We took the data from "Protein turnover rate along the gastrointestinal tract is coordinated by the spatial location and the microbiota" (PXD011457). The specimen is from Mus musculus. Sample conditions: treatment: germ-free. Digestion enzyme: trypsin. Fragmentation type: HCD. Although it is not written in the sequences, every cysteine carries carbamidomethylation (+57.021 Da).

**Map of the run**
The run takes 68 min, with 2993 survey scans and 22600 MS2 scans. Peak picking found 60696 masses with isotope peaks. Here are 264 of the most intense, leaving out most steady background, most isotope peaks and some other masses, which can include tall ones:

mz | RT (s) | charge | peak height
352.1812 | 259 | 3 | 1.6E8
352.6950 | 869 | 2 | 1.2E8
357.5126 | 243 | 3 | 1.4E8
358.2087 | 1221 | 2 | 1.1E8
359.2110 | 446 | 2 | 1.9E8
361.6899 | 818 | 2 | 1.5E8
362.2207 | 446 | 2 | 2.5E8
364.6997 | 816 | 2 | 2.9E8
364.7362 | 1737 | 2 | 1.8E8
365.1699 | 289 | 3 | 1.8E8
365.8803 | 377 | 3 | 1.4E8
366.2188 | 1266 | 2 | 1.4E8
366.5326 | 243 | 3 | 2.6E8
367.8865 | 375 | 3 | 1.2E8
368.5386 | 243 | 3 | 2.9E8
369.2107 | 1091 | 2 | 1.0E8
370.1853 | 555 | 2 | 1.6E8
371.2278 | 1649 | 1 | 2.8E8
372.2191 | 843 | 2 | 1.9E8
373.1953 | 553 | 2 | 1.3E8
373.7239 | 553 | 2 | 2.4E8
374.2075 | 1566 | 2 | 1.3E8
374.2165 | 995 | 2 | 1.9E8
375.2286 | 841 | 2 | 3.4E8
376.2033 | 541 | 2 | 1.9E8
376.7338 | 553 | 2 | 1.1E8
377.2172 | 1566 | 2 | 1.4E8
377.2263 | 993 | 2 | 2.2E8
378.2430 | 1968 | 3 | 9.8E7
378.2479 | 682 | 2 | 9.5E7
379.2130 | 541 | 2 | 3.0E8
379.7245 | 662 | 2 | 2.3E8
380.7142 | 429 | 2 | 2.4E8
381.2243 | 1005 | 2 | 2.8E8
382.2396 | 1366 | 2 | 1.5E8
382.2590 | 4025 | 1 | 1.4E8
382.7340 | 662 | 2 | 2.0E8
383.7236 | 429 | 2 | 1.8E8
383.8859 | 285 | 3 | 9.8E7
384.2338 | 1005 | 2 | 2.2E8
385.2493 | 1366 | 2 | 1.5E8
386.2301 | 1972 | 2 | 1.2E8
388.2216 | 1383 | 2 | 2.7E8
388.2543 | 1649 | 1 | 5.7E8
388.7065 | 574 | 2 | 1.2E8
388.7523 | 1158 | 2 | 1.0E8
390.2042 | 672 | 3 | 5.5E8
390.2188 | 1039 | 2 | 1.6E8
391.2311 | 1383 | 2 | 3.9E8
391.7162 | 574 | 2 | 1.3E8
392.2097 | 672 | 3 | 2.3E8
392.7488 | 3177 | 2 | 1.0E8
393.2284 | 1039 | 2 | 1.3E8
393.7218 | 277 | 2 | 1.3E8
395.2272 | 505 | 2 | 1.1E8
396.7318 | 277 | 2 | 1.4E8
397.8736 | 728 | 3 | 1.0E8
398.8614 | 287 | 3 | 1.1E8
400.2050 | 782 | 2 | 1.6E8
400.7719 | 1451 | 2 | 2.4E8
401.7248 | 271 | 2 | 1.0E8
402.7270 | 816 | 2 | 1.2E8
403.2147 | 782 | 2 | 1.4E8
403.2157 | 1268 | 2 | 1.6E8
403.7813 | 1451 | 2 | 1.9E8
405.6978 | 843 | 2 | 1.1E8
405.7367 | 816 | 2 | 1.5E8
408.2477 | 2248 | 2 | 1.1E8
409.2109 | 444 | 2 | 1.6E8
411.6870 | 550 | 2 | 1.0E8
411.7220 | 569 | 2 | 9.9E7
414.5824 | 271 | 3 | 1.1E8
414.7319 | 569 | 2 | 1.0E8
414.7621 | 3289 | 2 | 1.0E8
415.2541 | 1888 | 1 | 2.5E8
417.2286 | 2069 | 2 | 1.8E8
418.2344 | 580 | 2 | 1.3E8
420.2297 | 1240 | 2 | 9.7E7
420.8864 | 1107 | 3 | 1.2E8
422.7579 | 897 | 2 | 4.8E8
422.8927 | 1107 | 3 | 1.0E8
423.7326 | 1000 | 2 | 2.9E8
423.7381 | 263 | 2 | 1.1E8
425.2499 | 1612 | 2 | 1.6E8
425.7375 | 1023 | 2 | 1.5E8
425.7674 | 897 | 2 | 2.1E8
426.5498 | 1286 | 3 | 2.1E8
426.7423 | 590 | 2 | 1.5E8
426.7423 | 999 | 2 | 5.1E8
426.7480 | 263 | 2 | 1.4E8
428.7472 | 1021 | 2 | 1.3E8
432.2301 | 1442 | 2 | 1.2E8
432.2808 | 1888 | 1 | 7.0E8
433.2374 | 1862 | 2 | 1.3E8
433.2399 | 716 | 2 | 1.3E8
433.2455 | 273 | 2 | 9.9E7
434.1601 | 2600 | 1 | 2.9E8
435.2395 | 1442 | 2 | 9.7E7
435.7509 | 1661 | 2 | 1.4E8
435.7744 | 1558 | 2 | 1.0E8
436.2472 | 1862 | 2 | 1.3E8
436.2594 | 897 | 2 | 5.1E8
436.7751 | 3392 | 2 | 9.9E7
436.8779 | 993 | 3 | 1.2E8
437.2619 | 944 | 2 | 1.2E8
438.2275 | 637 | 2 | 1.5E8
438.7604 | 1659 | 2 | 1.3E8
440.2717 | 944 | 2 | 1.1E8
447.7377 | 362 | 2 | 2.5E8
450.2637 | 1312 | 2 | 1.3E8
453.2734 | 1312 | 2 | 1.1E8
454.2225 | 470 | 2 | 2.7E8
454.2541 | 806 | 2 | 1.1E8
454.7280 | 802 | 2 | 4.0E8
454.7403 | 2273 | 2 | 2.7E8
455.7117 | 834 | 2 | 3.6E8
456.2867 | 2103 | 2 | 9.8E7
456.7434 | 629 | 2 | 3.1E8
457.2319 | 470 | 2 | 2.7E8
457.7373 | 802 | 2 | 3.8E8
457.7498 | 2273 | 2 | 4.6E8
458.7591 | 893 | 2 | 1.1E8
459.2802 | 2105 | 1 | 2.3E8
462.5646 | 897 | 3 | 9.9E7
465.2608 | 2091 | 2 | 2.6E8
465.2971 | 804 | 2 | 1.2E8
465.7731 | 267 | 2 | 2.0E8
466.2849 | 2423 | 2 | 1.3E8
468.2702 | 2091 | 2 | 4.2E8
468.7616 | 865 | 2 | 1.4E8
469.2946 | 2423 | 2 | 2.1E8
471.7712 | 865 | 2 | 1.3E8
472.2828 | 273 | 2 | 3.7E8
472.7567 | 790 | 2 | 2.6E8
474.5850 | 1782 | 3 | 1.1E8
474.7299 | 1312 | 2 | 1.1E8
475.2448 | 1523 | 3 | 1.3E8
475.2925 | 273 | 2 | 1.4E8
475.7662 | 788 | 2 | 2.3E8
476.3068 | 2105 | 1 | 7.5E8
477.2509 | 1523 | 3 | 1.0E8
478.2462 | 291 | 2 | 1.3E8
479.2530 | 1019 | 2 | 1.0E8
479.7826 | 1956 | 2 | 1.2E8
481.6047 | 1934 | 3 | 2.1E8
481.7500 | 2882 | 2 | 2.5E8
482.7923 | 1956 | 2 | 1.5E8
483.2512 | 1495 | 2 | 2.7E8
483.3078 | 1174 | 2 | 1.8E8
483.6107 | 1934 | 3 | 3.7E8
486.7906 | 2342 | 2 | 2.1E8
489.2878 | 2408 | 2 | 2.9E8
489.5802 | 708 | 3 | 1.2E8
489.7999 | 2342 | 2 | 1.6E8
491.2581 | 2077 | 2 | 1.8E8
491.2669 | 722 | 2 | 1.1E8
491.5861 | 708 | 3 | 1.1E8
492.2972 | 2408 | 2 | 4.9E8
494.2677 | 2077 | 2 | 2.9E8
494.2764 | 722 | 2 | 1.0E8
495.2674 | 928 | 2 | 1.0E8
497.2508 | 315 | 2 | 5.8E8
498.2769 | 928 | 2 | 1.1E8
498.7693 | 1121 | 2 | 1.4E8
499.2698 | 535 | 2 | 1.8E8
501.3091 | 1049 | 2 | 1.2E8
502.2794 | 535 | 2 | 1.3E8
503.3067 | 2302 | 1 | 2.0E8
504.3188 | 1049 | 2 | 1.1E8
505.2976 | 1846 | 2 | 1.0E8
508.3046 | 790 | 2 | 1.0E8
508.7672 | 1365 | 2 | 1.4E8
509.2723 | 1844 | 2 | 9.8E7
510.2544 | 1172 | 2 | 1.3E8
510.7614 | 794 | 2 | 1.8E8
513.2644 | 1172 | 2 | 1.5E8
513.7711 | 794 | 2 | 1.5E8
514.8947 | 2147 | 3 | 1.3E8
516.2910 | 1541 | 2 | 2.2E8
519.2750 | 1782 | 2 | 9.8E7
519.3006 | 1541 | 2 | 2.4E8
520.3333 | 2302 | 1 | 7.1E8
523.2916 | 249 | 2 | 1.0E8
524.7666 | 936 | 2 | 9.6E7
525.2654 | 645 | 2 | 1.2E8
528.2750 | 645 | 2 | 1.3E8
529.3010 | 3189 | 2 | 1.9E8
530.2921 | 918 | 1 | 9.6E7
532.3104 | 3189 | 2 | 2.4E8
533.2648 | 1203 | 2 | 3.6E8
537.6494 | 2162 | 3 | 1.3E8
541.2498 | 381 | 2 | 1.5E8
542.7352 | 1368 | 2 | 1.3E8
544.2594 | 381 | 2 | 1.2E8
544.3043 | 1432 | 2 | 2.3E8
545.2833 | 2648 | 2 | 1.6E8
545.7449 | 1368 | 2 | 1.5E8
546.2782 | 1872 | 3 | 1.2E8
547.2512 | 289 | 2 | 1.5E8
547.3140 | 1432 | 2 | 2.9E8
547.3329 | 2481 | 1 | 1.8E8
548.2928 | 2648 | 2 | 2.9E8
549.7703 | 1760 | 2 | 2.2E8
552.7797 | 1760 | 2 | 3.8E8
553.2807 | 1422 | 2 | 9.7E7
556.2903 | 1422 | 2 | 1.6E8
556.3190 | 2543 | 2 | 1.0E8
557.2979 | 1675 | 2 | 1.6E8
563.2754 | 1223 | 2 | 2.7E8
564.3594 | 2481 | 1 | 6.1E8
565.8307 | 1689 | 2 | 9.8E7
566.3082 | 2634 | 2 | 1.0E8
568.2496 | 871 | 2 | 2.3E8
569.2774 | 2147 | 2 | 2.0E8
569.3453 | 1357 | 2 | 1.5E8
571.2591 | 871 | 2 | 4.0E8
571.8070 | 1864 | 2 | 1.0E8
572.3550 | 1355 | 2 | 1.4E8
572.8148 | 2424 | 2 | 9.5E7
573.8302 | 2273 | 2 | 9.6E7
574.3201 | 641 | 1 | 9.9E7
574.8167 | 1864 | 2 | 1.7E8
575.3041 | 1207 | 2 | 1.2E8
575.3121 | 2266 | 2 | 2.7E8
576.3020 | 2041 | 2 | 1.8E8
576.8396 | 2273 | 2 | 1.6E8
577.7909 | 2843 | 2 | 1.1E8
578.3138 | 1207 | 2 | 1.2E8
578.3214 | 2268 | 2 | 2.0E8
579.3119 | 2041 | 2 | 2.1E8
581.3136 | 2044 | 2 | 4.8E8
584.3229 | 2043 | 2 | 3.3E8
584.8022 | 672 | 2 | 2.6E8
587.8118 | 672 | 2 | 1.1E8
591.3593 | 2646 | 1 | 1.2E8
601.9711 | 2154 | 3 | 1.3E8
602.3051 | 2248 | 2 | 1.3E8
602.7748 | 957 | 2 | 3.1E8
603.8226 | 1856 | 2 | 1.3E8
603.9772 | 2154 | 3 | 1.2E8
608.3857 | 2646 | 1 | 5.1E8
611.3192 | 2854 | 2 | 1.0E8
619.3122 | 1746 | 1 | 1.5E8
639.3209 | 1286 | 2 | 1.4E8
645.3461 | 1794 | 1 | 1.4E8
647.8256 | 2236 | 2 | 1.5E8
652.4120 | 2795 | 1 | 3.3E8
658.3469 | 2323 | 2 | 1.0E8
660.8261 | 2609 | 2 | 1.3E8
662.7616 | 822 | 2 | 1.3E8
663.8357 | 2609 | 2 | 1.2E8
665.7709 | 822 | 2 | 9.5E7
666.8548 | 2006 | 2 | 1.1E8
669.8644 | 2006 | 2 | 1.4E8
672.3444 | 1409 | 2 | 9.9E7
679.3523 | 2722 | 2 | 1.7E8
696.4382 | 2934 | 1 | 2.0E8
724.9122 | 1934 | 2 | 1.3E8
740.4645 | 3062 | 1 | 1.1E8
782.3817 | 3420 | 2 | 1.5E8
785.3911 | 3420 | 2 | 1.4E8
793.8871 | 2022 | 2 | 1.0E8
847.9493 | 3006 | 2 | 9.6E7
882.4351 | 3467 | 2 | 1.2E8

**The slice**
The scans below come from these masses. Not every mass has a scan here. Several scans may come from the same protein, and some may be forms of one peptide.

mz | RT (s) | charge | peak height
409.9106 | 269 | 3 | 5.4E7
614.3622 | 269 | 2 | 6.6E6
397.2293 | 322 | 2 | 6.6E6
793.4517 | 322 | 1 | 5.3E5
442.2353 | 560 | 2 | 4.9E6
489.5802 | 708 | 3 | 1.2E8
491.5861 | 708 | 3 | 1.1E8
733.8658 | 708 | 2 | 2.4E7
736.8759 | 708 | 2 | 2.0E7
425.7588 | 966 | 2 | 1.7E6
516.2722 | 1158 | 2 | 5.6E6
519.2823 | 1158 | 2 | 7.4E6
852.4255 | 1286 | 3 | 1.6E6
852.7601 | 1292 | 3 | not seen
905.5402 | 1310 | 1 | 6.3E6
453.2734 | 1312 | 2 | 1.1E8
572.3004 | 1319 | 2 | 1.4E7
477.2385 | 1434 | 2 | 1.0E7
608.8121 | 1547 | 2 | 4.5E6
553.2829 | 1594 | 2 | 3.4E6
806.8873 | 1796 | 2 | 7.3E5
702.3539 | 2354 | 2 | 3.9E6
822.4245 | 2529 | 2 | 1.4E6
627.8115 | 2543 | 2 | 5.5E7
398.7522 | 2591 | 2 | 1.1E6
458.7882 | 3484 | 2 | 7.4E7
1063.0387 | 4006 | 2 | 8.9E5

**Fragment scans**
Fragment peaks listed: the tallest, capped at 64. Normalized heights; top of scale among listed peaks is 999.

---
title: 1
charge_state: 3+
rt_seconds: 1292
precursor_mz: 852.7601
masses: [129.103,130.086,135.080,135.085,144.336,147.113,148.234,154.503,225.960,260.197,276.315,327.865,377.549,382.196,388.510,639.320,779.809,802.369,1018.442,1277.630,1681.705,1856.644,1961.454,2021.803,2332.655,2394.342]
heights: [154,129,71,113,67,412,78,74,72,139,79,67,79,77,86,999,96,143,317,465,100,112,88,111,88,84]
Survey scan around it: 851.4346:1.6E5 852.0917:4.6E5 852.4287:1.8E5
Fragment ions: 147.113 y(1) +K, 260.197 y(2) +L, 129.103 y(1)-H2O, 130.086 y(1)-NH3
Top candidate: KADCPIAWANLM[Oxidation]LFDYKDQLK
Match confidence: 0.35

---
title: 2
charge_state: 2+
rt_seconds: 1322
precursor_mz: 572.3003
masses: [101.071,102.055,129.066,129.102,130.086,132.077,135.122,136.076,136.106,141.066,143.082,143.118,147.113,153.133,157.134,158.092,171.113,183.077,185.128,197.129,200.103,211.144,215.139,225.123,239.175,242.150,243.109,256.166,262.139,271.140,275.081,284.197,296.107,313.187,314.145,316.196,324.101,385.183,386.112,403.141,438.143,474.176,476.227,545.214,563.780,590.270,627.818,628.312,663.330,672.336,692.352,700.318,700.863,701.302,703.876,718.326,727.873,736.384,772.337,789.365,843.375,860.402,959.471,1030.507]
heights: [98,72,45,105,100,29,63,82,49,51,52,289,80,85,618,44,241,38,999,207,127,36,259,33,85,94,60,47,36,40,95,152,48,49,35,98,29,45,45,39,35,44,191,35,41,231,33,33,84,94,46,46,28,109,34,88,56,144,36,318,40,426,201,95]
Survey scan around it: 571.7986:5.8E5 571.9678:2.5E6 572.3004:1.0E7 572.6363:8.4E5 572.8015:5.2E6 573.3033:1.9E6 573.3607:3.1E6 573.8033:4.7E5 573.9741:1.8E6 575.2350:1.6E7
Fragment ions: 153.133 y(1) +K[Label:13C(6)], 316.196 y(2) +Y, 476.227 y(3) +C, 590.270 y(4) +N, 718.326 y(5) +Q, 789.365 y(6) +A, 860.402 y(7) +A, 959.471 y(8) +V, 1030.507 y(9) +A, 185.128 b(2) +IA, 284.197 b(3) +V, 135.122 y(1)-H2O, 136.106 y(1)-NH3, 701.302 y(5)-NH3, 772.337 y(6)-NH3, 843.375 y(7)-NH3, 157.134 a(2), 143.082 int(AA), 143.118 int(AV-CO), 171.113 int(AV), 200.103 int(AQ), 242.150 int(AVA), 243.109 int(QN), 271.140 int(AAQ), 275.081 int(NC), 296.107 int(CY-CO), 313.187 int(AVAA), 314.145 int(AQN), 324.101 int(CY), 385.183 int(AAQN), 403.141 int(QNC), 438.143 int(NCY), 474.176 int(AQNC), 101.071 imm. Q, 136.076 imm. Y
Top candidate: IAVAAQNCYK[Label:13C(6)]
Match confidence: 0.99

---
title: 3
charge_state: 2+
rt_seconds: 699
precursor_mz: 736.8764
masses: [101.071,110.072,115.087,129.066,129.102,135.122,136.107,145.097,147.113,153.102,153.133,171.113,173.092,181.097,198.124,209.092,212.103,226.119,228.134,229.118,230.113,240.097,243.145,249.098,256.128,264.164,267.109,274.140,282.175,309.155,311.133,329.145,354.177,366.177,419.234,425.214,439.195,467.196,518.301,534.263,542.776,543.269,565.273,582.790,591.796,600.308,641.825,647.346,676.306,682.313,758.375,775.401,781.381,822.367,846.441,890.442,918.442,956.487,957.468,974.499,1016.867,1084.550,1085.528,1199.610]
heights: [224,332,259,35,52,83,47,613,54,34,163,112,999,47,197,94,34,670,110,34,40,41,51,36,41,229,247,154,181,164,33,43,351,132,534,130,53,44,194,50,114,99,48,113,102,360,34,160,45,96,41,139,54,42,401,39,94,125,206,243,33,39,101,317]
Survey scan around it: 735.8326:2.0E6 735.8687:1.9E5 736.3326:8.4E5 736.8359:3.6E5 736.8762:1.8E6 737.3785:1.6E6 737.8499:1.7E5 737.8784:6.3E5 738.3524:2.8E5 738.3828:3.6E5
Fragment ions: 153.133 y(1) +K[Label:13C(6)], 282.175 y(2) +E, 419.234 y(3) +H, 518.301 y(4) +V, 647.346 y(5) +E, 775.401 y(6) +Q, 846.441 y(7) +A, 974.499 y(8) +Q, 1199.610 y(10) +PQ, 600.308 y(10)^2, 173.092 b(2) +TA, 274.140 b(3) +T, 135.122 y(1)-H2O, 136.107 y(1)-NH3, 264.164 y(2)-H2O, 758.375 y(6)-NH3, 956.487 y(8)-H2O, 957.468 y(8)-NH3, 1084.550 y(9)-H2O, 1085.528 y(9)-NH3, 542.776 y(9)-H2O^2, 543.269 y(9)-NH3^2, 591.796 y(10)-NH3^2, 641.825 y(11)-H2O^2, 256.128 b(3)-H2O, 145.097 a(2), 198.124 int(PQ-CO), 226.119 int(PQ), 229.118 int(EV), 249.098 int(HE-H2O), 267.109 int(HE), 311.133 int(AQE-H2O), 329.145 int(AQE), 354.177 int(PQQ), 366.177 int(EVH), 425.214 int(PQQA), 682.313 int(PQQAQE), 101.071 imm. Q, 110.072 imm. H
Top candidate: TATPQQAQEVHEK[Label:13C(6)]
Match confidence: 0.99

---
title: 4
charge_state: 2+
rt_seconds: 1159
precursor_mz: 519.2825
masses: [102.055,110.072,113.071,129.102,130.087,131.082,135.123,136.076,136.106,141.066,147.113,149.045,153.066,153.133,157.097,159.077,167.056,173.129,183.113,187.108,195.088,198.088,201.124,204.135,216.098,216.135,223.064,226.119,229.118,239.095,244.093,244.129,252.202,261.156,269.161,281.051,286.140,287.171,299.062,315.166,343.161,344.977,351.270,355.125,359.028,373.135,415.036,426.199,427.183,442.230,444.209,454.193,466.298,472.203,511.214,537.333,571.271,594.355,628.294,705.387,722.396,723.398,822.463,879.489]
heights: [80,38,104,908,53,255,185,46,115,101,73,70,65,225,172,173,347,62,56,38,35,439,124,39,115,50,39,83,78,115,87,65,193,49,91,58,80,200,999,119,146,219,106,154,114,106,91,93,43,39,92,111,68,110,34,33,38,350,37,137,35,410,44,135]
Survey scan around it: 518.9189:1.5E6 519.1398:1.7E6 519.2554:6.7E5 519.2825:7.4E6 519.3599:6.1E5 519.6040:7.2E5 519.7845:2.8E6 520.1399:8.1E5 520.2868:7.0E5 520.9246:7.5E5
Fragment ions: 153.133 y(1) +K[Label:13C(6)], 252.202 y(2) +V, 351.270 y(3) +V, 466.298 y(4) +D, 537.333 y(5) +A, 594.355 y(6) +G, 723.398 y(7) +E, 822.463 y(8) +V, 879.489 y(9) +G, 159.077 b(2) +AS, 216.098 b(3) +G, 315.166 b(4) +V, 444.209 b(5) +E, 135.123 y(1)-H2O, 136.106 y(1)-NH3, 705.387 y(7)-H2O, 141.066 b(2)-H2O, 198.088 b(3)-H2O, 426.199 b(5)-H2O, 131.082 a(2), 287.171 a(4), 226.119 int(SGV-H2O), 244.093 int(GAD), 244.129 int(SGV), 286.140 int(GVE), 343.161 int(GVEG), 373.135 int(EGAD), 102.055 imm. E
Top candidate: ASGVEGADVVK[Label:13C(6)]
Match confidence: 0.99

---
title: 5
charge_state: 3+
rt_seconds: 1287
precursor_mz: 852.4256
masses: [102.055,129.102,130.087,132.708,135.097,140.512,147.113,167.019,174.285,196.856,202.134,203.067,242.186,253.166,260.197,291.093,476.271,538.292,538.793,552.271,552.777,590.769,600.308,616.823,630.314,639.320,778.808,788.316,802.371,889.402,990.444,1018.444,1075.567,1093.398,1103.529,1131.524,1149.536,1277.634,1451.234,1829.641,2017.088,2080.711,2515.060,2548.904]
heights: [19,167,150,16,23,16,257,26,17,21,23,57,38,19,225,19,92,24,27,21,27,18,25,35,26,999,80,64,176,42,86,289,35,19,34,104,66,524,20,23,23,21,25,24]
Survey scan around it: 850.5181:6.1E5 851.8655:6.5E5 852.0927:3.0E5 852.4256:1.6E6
Fragment ions: none made
Top candidate: no confident match

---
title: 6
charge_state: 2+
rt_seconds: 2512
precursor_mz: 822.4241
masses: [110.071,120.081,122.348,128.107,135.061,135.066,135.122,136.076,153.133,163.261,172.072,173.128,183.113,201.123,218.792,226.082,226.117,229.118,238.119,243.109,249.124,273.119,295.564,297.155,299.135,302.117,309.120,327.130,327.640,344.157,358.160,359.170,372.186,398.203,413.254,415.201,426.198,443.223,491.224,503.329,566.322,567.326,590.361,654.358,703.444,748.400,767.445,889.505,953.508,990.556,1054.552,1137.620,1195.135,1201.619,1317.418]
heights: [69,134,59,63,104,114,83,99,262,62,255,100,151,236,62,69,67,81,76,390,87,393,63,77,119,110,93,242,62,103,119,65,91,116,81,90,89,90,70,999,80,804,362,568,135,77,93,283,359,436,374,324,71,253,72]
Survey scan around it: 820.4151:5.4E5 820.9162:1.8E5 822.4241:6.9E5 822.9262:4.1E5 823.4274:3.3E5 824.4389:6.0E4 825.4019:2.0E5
Fragment ions: 153.133 y(1) +K[Label:13C(6)], 413.254 y(3) +M[Oxidation]I, 567.326 y(5) +PG, 654.358 y(6) +S, 767.445 y(7) +I, 953.508 y(9) +GE, 1054.552 y(10) +T, 1201.619 y(11) +F, 201.123 b(2) +VT, 372.186 b(4) +NG, 443.223 b(5) +A, 135.122 y(1)-H2O, 503.329 y(5)-CH4SO, 590.361 y(6)-CH4SO, 703.444 y(7)-CH4SO, 889.505 y(9)-CH4SO, 990.556 y(10)-CH4SO, 1137.620 y(11)-CH4SO, 183.113 b(2)-H2O, 297.155 b(3)-H2O, 426.198 b(5)-NH3, 173.128 a(2), 243.109 int(NGA), 273.119 int(TNG), 302.117 int(PGM[Oxidation]), 344.157 int(TNGA), 415.201 int(PGM[Oxidation]I), 120.081 imm. F
Top candidate: VTNGAFTGEISPGM[Oxidation]IK[Label:13C(6)]
Match confidence: 0.90
Alternatives: VTNGAFTGEISP[Oxidation]GMIK[Label:13C(6)] (0.10)

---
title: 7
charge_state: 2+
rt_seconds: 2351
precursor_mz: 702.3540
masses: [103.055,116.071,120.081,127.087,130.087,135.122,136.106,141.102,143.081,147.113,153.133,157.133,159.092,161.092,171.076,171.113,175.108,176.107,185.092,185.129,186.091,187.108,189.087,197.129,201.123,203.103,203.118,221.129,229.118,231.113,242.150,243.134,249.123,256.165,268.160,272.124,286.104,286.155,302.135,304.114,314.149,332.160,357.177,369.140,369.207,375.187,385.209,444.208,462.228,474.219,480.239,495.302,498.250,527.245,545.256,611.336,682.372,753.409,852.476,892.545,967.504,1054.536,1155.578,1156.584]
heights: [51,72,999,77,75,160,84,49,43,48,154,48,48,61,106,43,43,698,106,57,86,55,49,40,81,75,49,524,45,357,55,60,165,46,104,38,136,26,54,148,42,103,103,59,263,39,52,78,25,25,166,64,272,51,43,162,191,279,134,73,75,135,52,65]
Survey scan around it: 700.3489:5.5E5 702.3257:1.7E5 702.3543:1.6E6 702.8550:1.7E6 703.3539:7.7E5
Fragment ions: 153.133 y(1) +K[Label:13C(6)], 268.160 y(2) +D, 369.207 y(3) +T, 498.250 y(4) +E, 611.336 y(5) +I, 682.372 y(6) +A, 753.409 y(7) +A, 852.476 y(8) +V, 967.504 y(9) +D, 1054.536 y(10) +S, 1155.578 y(11) +T, 249.123 b(2) +FT, 135.122 y(1)-H2O, 136.106 y(1)-NH3, 480.239 y(4)-H2O, 231.113 b(2)-H2O, 332.160 b(3)-H2O, 221.129 a(2), 143.081 int(AA), 157.133 int(AI-CO), 161.092 int(TS-CO), 171.076 int(TS-H2O), 171.113 int(VA), 175.108 int(TT-CO), 185.092 int(TT-H2O), 185.129 int(AI), 189.087 int(TS), 203.103 int(TT), 242.150 int(VAA), 243.134 int(IE), 256.165 int(AAI), 286.104 int(TSD-H2O), 302.135 int(SDV), 304.114 int(TSD), 357.177 int(DVAA), 385.209 int(AAIE), 120.081 imm. F, 1156.584 y(11) 13C
Top candidate: FTTSDVAAIETDK[Label:13C(6)]
Match confidence: 0.99

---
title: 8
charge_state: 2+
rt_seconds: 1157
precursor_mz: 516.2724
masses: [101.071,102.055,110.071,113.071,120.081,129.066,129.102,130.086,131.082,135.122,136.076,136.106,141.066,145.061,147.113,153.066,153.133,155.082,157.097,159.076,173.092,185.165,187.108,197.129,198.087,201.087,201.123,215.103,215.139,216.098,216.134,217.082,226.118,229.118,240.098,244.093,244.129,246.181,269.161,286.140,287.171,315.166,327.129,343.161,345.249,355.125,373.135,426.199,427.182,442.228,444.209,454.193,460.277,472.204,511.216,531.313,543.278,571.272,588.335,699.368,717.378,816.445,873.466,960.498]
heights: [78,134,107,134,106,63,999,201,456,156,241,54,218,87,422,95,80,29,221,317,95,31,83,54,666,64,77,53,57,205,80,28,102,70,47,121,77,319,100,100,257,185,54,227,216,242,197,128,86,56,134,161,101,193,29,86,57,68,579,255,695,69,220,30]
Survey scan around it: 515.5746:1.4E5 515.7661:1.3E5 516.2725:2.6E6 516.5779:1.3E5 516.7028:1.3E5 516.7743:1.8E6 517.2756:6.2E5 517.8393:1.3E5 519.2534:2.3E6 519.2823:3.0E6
Against scan 4, the neutral mass is about 6.02 Da lighter. Shared peaks include scan 4's b(2), b(3), b(4) and b(5). Shifted by that mass: scan 4's y(1) to 147.113, y(2) to 246.181, y(3) to 345.249, y(4) to 460.277, y(5) to 531.313.
Fragment ions: 147.113 y(1) +K, 246.181 y(2) +V, 345.249 y(3) +V, 460.277 y(4) +D, 531.313 y(5) +A, 588.335 y(6) +G, 717.378 y(7) +E, 816.445 y(8) +V, 873.466 y(9) +G, 960.498 y(10) +S, 159.076 b(2) +AS, 216.098 b(3) +G, 315.166 b(4) +V, 444.209 b(5) +E, 129.102 y(1)-H2O, 130.086 y(1)-NH3, 699.368 y(7)-H2O, 141.066 b(2)-H2O, 198.087 b(3)-H2O, 426.199 b(5)-H2O, 131.082 a(2), 287.171 a(4), 101.071 int(GA-CO), 129.066 int(GA), 145.061 int(SG), 157.097 int(GV), 187.108 int(DV-CO), 201.123 int(VE-CO), 215.103 int(DV), 226.118 int(SGV-H2O), 229.118 int(VE), 244.093 int(GAD), 244.129 int(SGV), 286.140 int(GVE), 343.161 int(GVEG), 373.135 int(EGAD), 102.055 imm. E
Top candidate: ASGVEGADVVK
Match confidence: 0.99

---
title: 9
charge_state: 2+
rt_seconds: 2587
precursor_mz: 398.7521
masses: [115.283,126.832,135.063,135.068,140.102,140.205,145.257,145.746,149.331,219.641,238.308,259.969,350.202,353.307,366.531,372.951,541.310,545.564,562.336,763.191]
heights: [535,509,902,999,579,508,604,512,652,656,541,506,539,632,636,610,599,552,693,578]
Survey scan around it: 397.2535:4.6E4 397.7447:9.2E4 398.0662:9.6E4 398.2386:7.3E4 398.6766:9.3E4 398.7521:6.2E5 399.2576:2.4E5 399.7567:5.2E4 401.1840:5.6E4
Fragment ions: none made
Top candidate: no reliable match

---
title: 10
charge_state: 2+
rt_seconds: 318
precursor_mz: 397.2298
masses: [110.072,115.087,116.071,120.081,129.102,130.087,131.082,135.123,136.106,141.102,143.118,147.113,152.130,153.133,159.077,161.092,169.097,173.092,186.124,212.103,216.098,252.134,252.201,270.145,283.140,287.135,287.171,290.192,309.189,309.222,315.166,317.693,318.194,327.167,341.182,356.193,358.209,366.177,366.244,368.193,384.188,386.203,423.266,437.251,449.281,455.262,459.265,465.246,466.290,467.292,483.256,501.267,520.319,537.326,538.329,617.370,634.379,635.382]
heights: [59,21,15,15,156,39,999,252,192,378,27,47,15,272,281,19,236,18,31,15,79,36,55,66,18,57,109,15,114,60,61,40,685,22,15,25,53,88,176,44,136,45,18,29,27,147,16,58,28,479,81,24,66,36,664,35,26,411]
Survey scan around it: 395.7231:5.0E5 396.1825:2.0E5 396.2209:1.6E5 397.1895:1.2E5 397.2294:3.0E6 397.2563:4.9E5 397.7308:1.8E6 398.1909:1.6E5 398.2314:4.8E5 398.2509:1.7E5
Fragment ions: 153.133 y(1) +K[Label:13C(6)], 252.201 y(2) +V, 309.222 y(3) +G, 366.244 y(4) +G, 467.292 y(5) +T, 538.329 y(6) +A, 635.382 y(7) +P, 318.194 y(7)^2, 159.077 b(2) +SA, 327.167 b(4) +PA, 135.123 y(1)-H2O, 136.106 y(1)-NH3, 449.281 y(5)-H2O, 520.319 y(6)-H2O, 617.370 y(7)-H2O, 309.189 y(7)-H2O^2, 131.082 a(2), 141.102 int(AP-CO), 169.097 int(AP), 173.092 int(AT), 216.098 int(TGG), 252.134 int(PAT-H2O), 270.145 int(PAT), 287.135 int(ATGG), 315.166 int(TGGV), 341.182 int(APAT), 384.188 int(PATGG), 483.256 int(PATGGV)
Top candidate: SAPATGGVK[Label:13C(6)]
Match confidence: 0.99

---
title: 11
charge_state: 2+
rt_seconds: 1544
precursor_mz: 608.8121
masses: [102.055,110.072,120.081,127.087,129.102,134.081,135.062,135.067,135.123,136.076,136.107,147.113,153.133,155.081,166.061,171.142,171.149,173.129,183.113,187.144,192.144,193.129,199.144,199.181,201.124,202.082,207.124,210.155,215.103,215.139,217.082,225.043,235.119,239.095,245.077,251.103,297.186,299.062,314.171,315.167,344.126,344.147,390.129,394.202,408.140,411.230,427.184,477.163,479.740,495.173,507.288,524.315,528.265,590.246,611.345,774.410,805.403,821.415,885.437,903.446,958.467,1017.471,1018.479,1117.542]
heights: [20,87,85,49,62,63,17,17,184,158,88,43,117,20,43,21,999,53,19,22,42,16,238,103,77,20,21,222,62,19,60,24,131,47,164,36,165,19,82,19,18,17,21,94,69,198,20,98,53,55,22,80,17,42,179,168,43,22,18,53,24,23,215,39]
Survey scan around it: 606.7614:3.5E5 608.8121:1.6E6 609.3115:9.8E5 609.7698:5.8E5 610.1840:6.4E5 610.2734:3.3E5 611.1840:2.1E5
Fragment ions: 153.133 y(1) +K[Label:13C(6)], 210.155 y(2) +G, 297.186 y(3) +S, 411.230 y(4) +N, 524.315 y(5) +L, 611.345 y(6) +S, 774.410 y(7) +Y, 903.446 y(8) +E, 1018.479 y(9) +D, 1117.542 y(10) +V, 199.144 b(2) +VV, 314.171 b(3) +D, 135.123 y(1)-H2O, 136.107 y(1)-NH3, 192.144 y(2)-H2O, 193.129 y(2)-NH3, 394.202 y(4)-NH3, 507.288 y(5)-NH3, 885.437 y(8)-H2O, 171.149 a(2), 173.129 int(SL-CO), 183.113 int(SL-H2O), 201.124 int(SL), 202.082 int(NS), 215.103 int(VD), 217.082 int(DE-CO), 245.077 int(DE), 251.103 int(YS), 315.167 int(SLN), 344.147 int(VDE), 390.129 int(DEY-H2O), 408.140 int(DEY), 495.173 int(DEYS), 102.055 imm. E, 136.076 imm. Y
Top candidate: VVDEYSLNSGK[Label:13C(6)]
Match confidence: 0.99

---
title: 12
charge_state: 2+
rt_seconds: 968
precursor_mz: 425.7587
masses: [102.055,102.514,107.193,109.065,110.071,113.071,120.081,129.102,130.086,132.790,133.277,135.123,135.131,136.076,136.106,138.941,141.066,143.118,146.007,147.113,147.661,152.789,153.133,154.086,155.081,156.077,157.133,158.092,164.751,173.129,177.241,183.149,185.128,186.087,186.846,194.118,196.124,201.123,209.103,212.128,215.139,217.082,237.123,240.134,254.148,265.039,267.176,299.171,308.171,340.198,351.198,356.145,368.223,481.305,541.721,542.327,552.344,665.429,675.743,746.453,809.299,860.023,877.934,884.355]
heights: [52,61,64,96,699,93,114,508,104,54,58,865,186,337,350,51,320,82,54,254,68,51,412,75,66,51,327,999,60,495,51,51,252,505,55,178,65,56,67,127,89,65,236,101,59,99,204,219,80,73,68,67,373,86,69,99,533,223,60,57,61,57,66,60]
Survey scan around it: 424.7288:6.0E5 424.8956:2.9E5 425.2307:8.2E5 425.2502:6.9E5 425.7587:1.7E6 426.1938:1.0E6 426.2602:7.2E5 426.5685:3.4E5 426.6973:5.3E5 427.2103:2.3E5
Fragment ions: 153.133 y(1) +K[Label:13C(6)], 267.176 y(2) +N, 368.223 y(3) +T, 481.305 y(4) +I, 552.344 y(5) +A, 665.429 y(6) +I, 186.087 b(2) +NA, 299.171 b(3) +I, 135.123 y(1)-H2O, 136.106 y(1)-NH3, 351.198 y(3)-NH3, 158.092 a(2)
Top candidate: NAIAITNK[Label:13C(6)]
Match confidence: 0.99

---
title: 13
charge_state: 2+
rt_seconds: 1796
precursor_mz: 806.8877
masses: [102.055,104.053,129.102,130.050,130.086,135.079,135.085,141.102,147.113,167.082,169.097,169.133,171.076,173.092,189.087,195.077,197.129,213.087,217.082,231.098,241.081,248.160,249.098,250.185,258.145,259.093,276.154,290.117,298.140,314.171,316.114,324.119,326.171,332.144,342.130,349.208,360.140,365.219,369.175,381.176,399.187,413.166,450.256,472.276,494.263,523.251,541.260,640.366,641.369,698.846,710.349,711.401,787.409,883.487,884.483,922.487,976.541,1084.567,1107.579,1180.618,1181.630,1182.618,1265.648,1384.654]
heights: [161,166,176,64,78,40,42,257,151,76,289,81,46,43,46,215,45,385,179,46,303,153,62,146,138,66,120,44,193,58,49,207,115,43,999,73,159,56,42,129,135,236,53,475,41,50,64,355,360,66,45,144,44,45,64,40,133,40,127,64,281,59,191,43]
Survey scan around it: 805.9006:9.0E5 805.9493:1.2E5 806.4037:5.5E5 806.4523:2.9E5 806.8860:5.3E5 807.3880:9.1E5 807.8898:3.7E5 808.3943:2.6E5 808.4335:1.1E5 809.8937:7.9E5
Fragment ions: 147.113 y(1) +K, 248.160 y(2) +T, 349.208 y(3) +T, 450.256 y(4) +T, 976.541 y(8), 1107.579 y(9) +M, 1265.648 y(11) +GT, 698.846 y(12)^2 +M, 217.082 b(2) +TD, 129.102 y(1)-H2O, 130.086 y(1)-NH3, 189.087 a(2), 102.055 imm. E, 104.053 imm. M
Top candidate: TDMGTMQERITTTK
Match confidence: 0.99

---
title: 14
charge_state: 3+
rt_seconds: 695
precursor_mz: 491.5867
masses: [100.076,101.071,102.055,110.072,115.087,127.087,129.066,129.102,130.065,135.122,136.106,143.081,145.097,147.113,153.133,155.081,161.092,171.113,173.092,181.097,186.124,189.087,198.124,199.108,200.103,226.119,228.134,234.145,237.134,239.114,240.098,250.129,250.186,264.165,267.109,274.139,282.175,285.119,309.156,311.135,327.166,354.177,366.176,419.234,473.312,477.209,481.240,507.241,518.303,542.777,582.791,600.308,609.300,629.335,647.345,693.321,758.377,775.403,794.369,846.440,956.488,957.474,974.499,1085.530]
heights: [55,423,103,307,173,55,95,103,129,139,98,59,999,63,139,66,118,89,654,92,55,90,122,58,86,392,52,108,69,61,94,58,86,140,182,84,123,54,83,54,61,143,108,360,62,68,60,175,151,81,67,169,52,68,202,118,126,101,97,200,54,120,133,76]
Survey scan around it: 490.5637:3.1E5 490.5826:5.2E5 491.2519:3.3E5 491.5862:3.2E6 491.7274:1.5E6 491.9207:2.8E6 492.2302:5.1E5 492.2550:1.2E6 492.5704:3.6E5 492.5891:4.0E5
The same neutral mass as scan 3, at another charge and at about the same time. Recurring here: scan 3's y(2), y(3), y(4), y(5), y(6), y(7), y(8) and y(10)^2.
Fragment ions: 153.133 y(1) +K[Label:13C(6)], 282.175 y(2) +E, 419.234 y(3) +H, 518.303 y(4) +V, 647.345 y(5) +E, 775.403 y(6) +Q, 846.440 y(7) +A, 974.499 y(8) +Q, 600.308 y(10)^2 +PQ, 173.092 b(2) +TA, 274.139 b(3) +T, 135.122 y(1)-H2O, 136.106 y(1)-NH3, 264.165 y(2)-H2O, 629.335 y(5)-H2O, 758.377 y(6)-NH3, 956.488 y(8)-H2O, 957.474 y(8)-NH3, 1085.530 y(9)-NH3, 542.777 y(9)-H2O^2, 155.081 b(2)-H2O, 481.240 b(5)-H2O, 609.300 b(6)-H2O, 145.097 a(2), 171.113 int(TP-CO), 181.097 int(TP-H2O), 198.124 int(PQ-CO), 199.108 int(TP), 200.103 int(QA), 226.119 int(PQ), 237.134 int(VH), 239.114 int(HE-CO), 267.109 int(HE), 309.156 int(TPQ-H2O), 327.166 int(TPQ), 354.177 int(PQQ), 366.176 int(EVH), 101.071 imm. Q, 102.055 imm. E, 110.072 imm. H
Top candidate: TATPQQAQEVHEK[Label:13C(6)]
Match confidence: 0.99

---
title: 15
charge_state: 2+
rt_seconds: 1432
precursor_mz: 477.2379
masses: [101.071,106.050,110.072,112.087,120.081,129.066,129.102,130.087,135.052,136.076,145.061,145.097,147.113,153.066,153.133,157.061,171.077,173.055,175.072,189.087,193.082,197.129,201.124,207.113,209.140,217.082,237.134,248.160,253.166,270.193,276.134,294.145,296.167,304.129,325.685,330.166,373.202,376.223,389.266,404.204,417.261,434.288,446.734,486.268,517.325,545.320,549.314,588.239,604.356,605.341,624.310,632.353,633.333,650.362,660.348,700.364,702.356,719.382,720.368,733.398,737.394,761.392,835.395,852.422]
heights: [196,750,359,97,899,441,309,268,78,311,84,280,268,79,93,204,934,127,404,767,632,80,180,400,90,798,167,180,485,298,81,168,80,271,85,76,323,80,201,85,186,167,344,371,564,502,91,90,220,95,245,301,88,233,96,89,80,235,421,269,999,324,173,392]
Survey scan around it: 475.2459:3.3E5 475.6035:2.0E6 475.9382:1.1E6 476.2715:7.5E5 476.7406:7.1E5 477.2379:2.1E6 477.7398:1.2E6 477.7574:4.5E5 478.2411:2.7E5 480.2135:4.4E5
Fragment ions: 106.050 y(1) +S, 193.082 y(2) +S, 624.310 y(5) +RFQ, 737.394 y(6) +L, 852.422 y(7) +D, 217.082 b(2) +TD, 330.166 b(3) +L, 486.268 b(4) +R, 633.333 b(5) +F, 761.392 b(6) +Q, 175.072 y(2)-H2O, 719.382 y(6)-H2O, 720.368 y(6)-NH3, 835.395 y(7)-NH3, 189.087 a(2), 605.341 a(5), 733.398 a(6), 270.193 int(LR), 276.134 int(FQ), 417.261 int(LRF), 545.320 int(LRFQ), 101.071 imm. Q, 112.087 imm. R-NH3, 120.081 imm. F
Top candidate: TDLRFQSS
Match confidence: 0.99

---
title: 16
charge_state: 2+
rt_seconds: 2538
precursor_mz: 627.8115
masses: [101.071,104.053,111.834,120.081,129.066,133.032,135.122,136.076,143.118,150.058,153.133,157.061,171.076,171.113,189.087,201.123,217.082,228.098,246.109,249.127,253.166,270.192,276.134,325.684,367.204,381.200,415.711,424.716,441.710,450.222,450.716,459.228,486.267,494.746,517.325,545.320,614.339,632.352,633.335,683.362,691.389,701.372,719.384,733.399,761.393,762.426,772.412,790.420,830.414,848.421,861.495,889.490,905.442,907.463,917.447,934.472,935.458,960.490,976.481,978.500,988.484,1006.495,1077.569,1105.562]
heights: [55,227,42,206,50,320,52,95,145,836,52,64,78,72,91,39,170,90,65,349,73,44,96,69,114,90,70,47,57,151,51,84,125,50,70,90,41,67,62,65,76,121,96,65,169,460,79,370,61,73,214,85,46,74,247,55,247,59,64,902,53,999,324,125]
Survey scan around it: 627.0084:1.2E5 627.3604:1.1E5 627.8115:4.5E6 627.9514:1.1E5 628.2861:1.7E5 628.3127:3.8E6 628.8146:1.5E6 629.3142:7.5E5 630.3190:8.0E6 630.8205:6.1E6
Relative to scan 15, the neutral mass is about 301.15 Da heavier. The peaks in common include scan 15's b(2), b(4), b(5) and b(6).
Fragment ions: 150.058 y(1) +M, 249.127 y(2) +V, 217.082 b(2) +TD, 486.267 b(4) +LR, 633.335 b(5) +F, 761.393 b(6) +Q, 381.200 b(6)^2, 848.421 b(7) +S, 424.716 b(7)^2, 935.458 b(8) +S, 1006.495 b(9) +A, 1105.562 b(10) +V, 830.414 b(7)-H2O, 415.711 b(7)-H2O^2, 917.447 b(8)-H2O, 459.228 b(8)-H2O^2, 988.484 b(9)-H2O, 494.746 b(9)-H2O^2, 189.087 a(2), 733.399 a(6), 907.463 a(8), 978.500 a(9), 1077.569 a(10), 143.118 int(AV-CO), 171.113 int(AV), 228.098 int(SSA-H2O), 246.109 int(SSA), 270.192 int(LR), 276.134 int(FQ), 545.320 int(LRFQ), 101.071 imm. Q, 104.053 imm. M, 120.081 imm. F
Top candidate: TDLRFQSSAVM
Match confidence: 0.99

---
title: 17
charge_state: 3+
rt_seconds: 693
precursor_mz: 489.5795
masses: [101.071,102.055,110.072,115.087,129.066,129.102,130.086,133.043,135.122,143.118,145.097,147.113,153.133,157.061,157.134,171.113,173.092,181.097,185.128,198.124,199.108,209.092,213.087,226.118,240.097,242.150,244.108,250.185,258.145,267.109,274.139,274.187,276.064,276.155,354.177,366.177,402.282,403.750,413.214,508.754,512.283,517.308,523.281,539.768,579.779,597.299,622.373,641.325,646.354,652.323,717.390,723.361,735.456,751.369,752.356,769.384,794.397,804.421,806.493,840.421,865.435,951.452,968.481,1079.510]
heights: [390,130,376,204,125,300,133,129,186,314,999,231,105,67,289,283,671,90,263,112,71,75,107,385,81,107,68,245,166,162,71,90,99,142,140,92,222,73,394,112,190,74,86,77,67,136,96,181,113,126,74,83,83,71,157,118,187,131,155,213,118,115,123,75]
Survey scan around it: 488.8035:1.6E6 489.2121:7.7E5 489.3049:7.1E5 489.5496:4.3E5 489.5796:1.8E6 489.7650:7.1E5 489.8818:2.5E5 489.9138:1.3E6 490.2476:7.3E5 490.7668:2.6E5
Against scan 3, the neutral mass is about 6.02 Da lighter. The peaks in common include scan 3's b(2) and b(3). Shifted by that mass: scan 3's y(1) to 147.113, y(2) to 276.155, y(3) to 413.214, y(4) to 512.283, y(5) to 641.325.
Fragment ions: 147.113 y(1) +K, 276.155 y(2) +E, 413.214 y(3) +H, 512.283 y(4) +V, 641.325 y(5) +E, 769.384 y(6) +Q, 840.421 y(7) +A, 968.481 y(8) +Q, 597.299 y(10)^2 +PQ, 173.092 b(2) +TA, 274.139 b(3) +T, 129.102 y(1)-H2O, 130.086 y(1)-NH3, 258.145 y(2)-H2O, 751.369 y(6)-H2O, 752.356 y(6)-NH3, 951.452 y(8)-NH3, 1079.510 y(9)-NH3, 539.768 y(9)-H2O^2, 145.097 a(2), 171.113 int(TP-CO), 181.097 int(TP-H2O), 198.124 int(PQ-CO), 199.108 int(TP), 226.118 int(PQ), 267.109 int(HE), 354.177 int(PQQ), 366.177 int(EVH), 101.071 imm. Q, 102.055 imm. E, 110.072 imm. H
Top candidate: TATPQQAQEVHEK
Match confidence: 0.99

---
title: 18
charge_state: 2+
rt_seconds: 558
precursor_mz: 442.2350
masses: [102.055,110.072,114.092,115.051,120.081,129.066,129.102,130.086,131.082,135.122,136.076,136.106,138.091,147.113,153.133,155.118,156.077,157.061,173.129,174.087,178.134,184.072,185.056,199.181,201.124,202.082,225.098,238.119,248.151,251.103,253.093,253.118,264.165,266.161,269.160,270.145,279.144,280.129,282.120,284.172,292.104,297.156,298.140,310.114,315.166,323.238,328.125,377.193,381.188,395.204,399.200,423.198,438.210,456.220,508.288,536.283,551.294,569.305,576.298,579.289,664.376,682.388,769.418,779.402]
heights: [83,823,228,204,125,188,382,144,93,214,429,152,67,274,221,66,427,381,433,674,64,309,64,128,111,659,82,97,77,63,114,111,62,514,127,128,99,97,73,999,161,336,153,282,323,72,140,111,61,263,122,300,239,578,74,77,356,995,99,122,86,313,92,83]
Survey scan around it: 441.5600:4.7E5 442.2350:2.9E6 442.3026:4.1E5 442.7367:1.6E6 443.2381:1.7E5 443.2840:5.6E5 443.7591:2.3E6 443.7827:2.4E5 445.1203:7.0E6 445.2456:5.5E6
Fragment ions: 147.113 y(1) +K, 284.172 y(2) +H, 399.200 y(3) +D, 456.220 y(4) +G, 569.305 y(5) +I, 682.388 y(6) +I, 769.418 y(7) +S, 202.082 b(2) +NS, 315.166 b(3) +I, 129.102 y(1)-H2O, 130.086 y(1)-NH3, 266.161 y(2)-H2O, 381.188 y(3)-H2O, 438.210 y(4)-H2O, 551.294 y(5)-H2O, 664.376 y(6)-H2O, 184.072 b(2)-H2O, 185.056 b(2)-NH3, 297.156 b(3)-H2O, 298.140 b(3)-NH3, 174.087 a(2), 173.129 int(SI-CO), 201.124 int(SI), 225.098 int(DH-CO), 253.093 int(DH), 310.114 int(GDH), 423.198 int(IGDH), 110.072 imm. H
Top candidate: NSIIGDHK
Match confidence: 0.99

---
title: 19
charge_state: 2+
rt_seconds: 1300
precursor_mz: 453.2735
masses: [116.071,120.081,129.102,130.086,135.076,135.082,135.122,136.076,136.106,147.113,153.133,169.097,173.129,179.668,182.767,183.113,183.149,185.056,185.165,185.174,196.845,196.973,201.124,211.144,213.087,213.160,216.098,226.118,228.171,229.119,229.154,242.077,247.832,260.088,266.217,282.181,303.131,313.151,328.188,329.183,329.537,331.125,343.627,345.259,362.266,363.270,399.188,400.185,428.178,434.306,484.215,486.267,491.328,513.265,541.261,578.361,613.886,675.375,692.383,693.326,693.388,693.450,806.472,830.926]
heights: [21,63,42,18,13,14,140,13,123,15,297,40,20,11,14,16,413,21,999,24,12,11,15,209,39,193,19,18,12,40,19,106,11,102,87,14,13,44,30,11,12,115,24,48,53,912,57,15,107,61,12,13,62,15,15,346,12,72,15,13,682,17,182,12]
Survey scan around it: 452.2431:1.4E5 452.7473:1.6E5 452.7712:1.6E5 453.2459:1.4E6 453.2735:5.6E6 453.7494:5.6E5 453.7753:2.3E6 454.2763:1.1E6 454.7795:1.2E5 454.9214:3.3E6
Fragment ions: 153.133 y(1) +K[Label:13C(6)], 266.217 y(2) +I, 363.270 y(3) +P, 434.306 y(4) +A, 491.328 y(5) +G, 578.361 y(6) +S, 693.388 y(7) +D, 806.472 y(8) +L, 213.160 b(2) +VL, 328.188 b(3) +D, 135.122 y(1)-H2O, 136.106 y(1)-NH3, 345.259 y(3)-H2O, 675.375 y(7)-H2O, 185.165 a(2), 169.097 int(AP), 183.149 int(PI-CO), 201.124 int(LD-CO), 211.144 int(PI), 216.098 int(SGA), 226.118 int(GAP), 229.119 int(LD), 242.077 int(DSG-H2O), 260.088 int(DSG), 282.181 int(API), 313.151 int(SGAP), 331.125 int(DSGA)
Top candidate: VLDSGAPIK[Label:13C(6)]
Match confidence: 0.99

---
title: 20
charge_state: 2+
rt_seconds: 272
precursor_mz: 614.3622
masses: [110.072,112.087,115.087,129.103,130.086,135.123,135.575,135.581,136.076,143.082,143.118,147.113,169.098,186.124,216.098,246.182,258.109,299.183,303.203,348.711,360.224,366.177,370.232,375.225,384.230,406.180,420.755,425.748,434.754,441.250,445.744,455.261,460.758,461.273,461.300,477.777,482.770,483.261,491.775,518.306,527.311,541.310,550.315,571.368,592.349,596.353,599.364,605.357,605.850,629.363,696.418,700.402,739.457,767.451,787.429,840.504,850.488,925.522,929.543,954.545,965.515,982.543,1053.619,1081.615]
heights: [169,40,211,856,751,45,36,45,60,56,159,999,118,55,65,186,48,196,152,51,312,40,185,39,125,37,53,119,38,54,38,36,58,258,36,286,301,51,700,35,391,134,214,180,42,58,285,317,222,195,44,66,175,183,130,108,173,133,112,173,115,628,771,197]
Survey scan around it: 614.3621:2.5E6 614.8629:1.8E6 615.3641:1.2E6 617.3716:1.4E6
Fragment ions: 147.113 y(1) +K, 246.182 y(2) +V, 303.203 y(3) +G, 360.224 y(4) +G, 461.273 y(5) +T, 629.363 y(7) +PA, 700.402 y(8) +A, 787.429 y(9) +S, 929.543 y(10) +K[Methyl], 143.082 b(2) +AA, 299.183 b(3) +R, 599.364 b(6) +K[Methyl]SA, 696.418 b(7) +P, 348.711 b(7)^2, 767.451 b(8) +A, 384.230 b(8)^2, 434.754 b(9)^2 +T, 925.522 b(10) +G, 982.543 b(11) +G, 491.775 b(11)^2, 1081.615 b(12) +V, 541.310 b(12)^2, 129.103 y(1)-H2O, 130.086 y(1)-NH3, 375.225 b(8)-H2O^2, 850.488 b(9)-H2O, 425.748 b(9)-H2O^2, 965.515 b(11)-NH3, 482.770 b(11)-H2O^2, 483.261 b(11)-NH3^2, 115.087 a(2), 571.368 a(6), 739.457 a(8), 954.545 a(11), 1053.619 a(12), 605.357 parent-H2O^2, 605.850 parent-NH3^2, 169.098 int(AP), 216.098 int(TGG), 112.087 imm. R-NH3
Top candidate: AARK[Methyl]SAPATGGVK
Match confidence: 0.90

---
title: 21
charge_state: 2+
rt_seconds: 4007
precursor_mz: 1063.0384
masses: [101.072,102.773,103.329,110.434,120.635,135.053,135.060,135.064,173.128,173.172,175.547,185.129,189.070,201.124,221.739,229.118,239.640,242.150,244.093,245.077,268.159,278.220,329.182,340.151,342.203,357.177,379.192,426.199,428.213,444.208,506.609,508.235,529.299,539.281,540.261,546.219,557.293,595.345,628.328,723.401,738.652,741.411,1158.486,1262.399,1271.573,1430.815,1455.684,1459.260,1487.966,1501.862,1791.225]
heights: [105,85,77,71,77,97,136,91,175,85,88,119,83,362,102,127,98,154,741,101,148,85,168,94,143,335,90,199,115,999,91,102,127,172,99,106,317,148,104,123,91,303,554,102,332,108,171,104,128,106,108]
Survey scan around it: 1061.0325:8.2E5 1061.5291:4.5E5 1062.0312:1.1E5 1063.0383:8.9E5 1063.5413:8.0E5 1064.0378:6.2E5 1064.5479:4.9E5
Fragment ions: 268.159 y(2) +DK[Label:13C(6)], 1158.486 y(10), 1271.573 y(11) +L, 1455.684 y(13) +AI, 201.124 b(2) +SL, 329.182 b(3) +Q, 444.208 b(4) +D, 557.293 b(5) +I, 741.411 b(7) +IA, 379.192 y(3)-H2O, 508.235 y(4)-H2O, 426.199 b(4)-H2O, 539.281 b(5)-H2O, 540.261 b(5)-NH3, 723.401 b(7)-H2O, 173.128 a(2), 529.299 a(5), 185.129 int(IA), 189.070 int(GM), 229.118 int(DI), 242.150 int(LQ), 244.093 int(QD), 245.077 int(DE), 342.203 int(DII), 357.177 int(LQD), 101.072 imm. Q
Top candidate: SLQDIIAILGMDELSEEDK[Label:13C(6)]
Match confidence: 0.99

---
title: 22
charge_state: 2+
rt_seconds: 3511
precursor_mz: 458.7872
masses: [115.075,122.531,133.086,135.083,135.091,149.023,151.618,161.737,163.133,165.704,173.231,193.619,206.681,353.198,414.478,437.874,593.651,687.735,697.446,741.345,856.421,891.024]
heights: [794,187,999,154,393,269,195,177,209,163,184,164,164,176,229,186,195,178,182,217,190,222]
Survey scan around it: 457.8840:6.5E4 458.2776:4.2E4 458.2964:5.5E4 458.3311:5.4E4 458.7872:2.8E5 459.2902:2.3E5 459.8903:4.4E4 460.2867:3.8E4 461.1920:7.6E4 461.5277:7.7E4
Fragment ions: none made
Top candidate: no peptide assigned

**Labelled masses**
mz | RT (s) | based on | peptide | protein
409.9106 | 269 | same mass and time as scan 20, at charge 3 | AARK[Methyl]SAPATGGVK | H3c2 (or a close relative)
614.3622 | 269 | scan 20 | AARK[Methyl]SAPATGGVK | H3c2 (or a close relative)
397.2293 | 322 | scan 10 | SAPATGGVK[Label:13C(6)] | H3c2 (or a close relative)
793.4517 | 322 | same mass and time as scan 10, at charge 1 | SAPATGGVK[Label:13C(6)] | H3c2 (or a close relative)
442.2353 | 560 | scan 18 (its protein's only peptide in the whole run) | NSIIGDHK | Mep1b (rests on one peptide)
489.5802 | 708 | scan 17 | TATPQQAQEVHEK | Tpi1
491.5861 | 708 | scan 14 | TATPQQAQEVHEK[Label:13C(6)] | Tpi1
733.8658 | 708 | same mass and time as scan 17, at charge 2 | TATPQQAQEVHEK | Tpi1
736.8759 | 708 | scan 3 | TATPQQAQEVHEK[Label:13C(6)] | Tpi1
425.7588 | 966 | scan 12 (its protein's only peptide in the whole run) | NAIAITNK[Label:13C(6)] | Smap1 (rests on one peptide)
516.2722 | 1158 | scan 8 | ASGVEGADVVK | Hk1
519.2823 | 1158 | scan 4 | ASGVEGADVVK[Label:13C(6)] | Hk1
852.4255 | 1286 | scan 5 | unlabelled | -
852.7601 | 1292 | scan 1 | KADCPIAWANLM[Oxidation]LFDYKDQLK (only a guess) | -
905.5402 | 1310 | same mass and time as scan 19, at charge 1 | VLDSGAPIK[Label:13C(6)] | Atp5f1b
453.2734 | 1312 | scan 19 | VLDSGAPIK[Label:13C(6)] | Atp5f1b
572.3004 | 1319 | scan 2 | IAVAAQNCYK[Label:13C(6)] | Tpi1
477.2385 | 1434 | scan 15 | TDLRFQSS | H3c2 (or a close relative)
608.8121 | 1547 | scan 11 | VVDEYSLNSGK[Label:13C(6)] | Hk1
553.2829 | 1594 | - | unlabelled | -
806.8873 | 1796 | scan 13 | TDMGTMQERITTTK | Atp5f1b
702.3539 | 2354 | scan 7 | FTTSDVAAIETDK[Label:13C(6)] | Hk1
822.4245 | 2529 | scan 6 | VTNGAFTGEISPGM[Oxidation]IK[Label:13C(6)] (site uncertain) | Tpi1
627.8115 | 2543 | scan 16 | TDLRFQSSAVM | H3c2 (or a close relative)
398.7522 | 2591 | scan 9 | unlabelled | -
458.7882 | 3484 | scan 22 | likely a PEG-type polymer or detergent, one of a series 44.026 Da apart in neutral mass | -
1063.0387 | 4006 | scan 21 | SLQDIIAILGMDELSEEDK[Label:13C(6)] | Atp5f1b

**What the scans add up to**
- Scans 2, 3, 6, 14 and 17: 3 peptides of Triosephosphate isomerase (Tpi1, P17751). These scans cover residues 60-85 and 176-188 of its 249 residues.
- Scans 4, 7, 8 and 11: 3 peptides of Hexokinase-1 (Hk1, P17710). These scans cover residues 233-243, 390-402 and 784-794 of its 974 residues.
- Scans 10, 15, 16 and 20: 4 peptides of Histone H3.2 (H3c2, P84228). These scans cover residues 25-37 and 81-91 of its 136 residues. Each could also come from a close relative.
- Scans 13, 19 and 21: 3 peptides of ATP synthase F(1) complex catalytic subunit beta, mitochondrial (Atp5f1b, P56480). These scans cover residues 125-133, 337-350 and 433-451 of its 529 residues.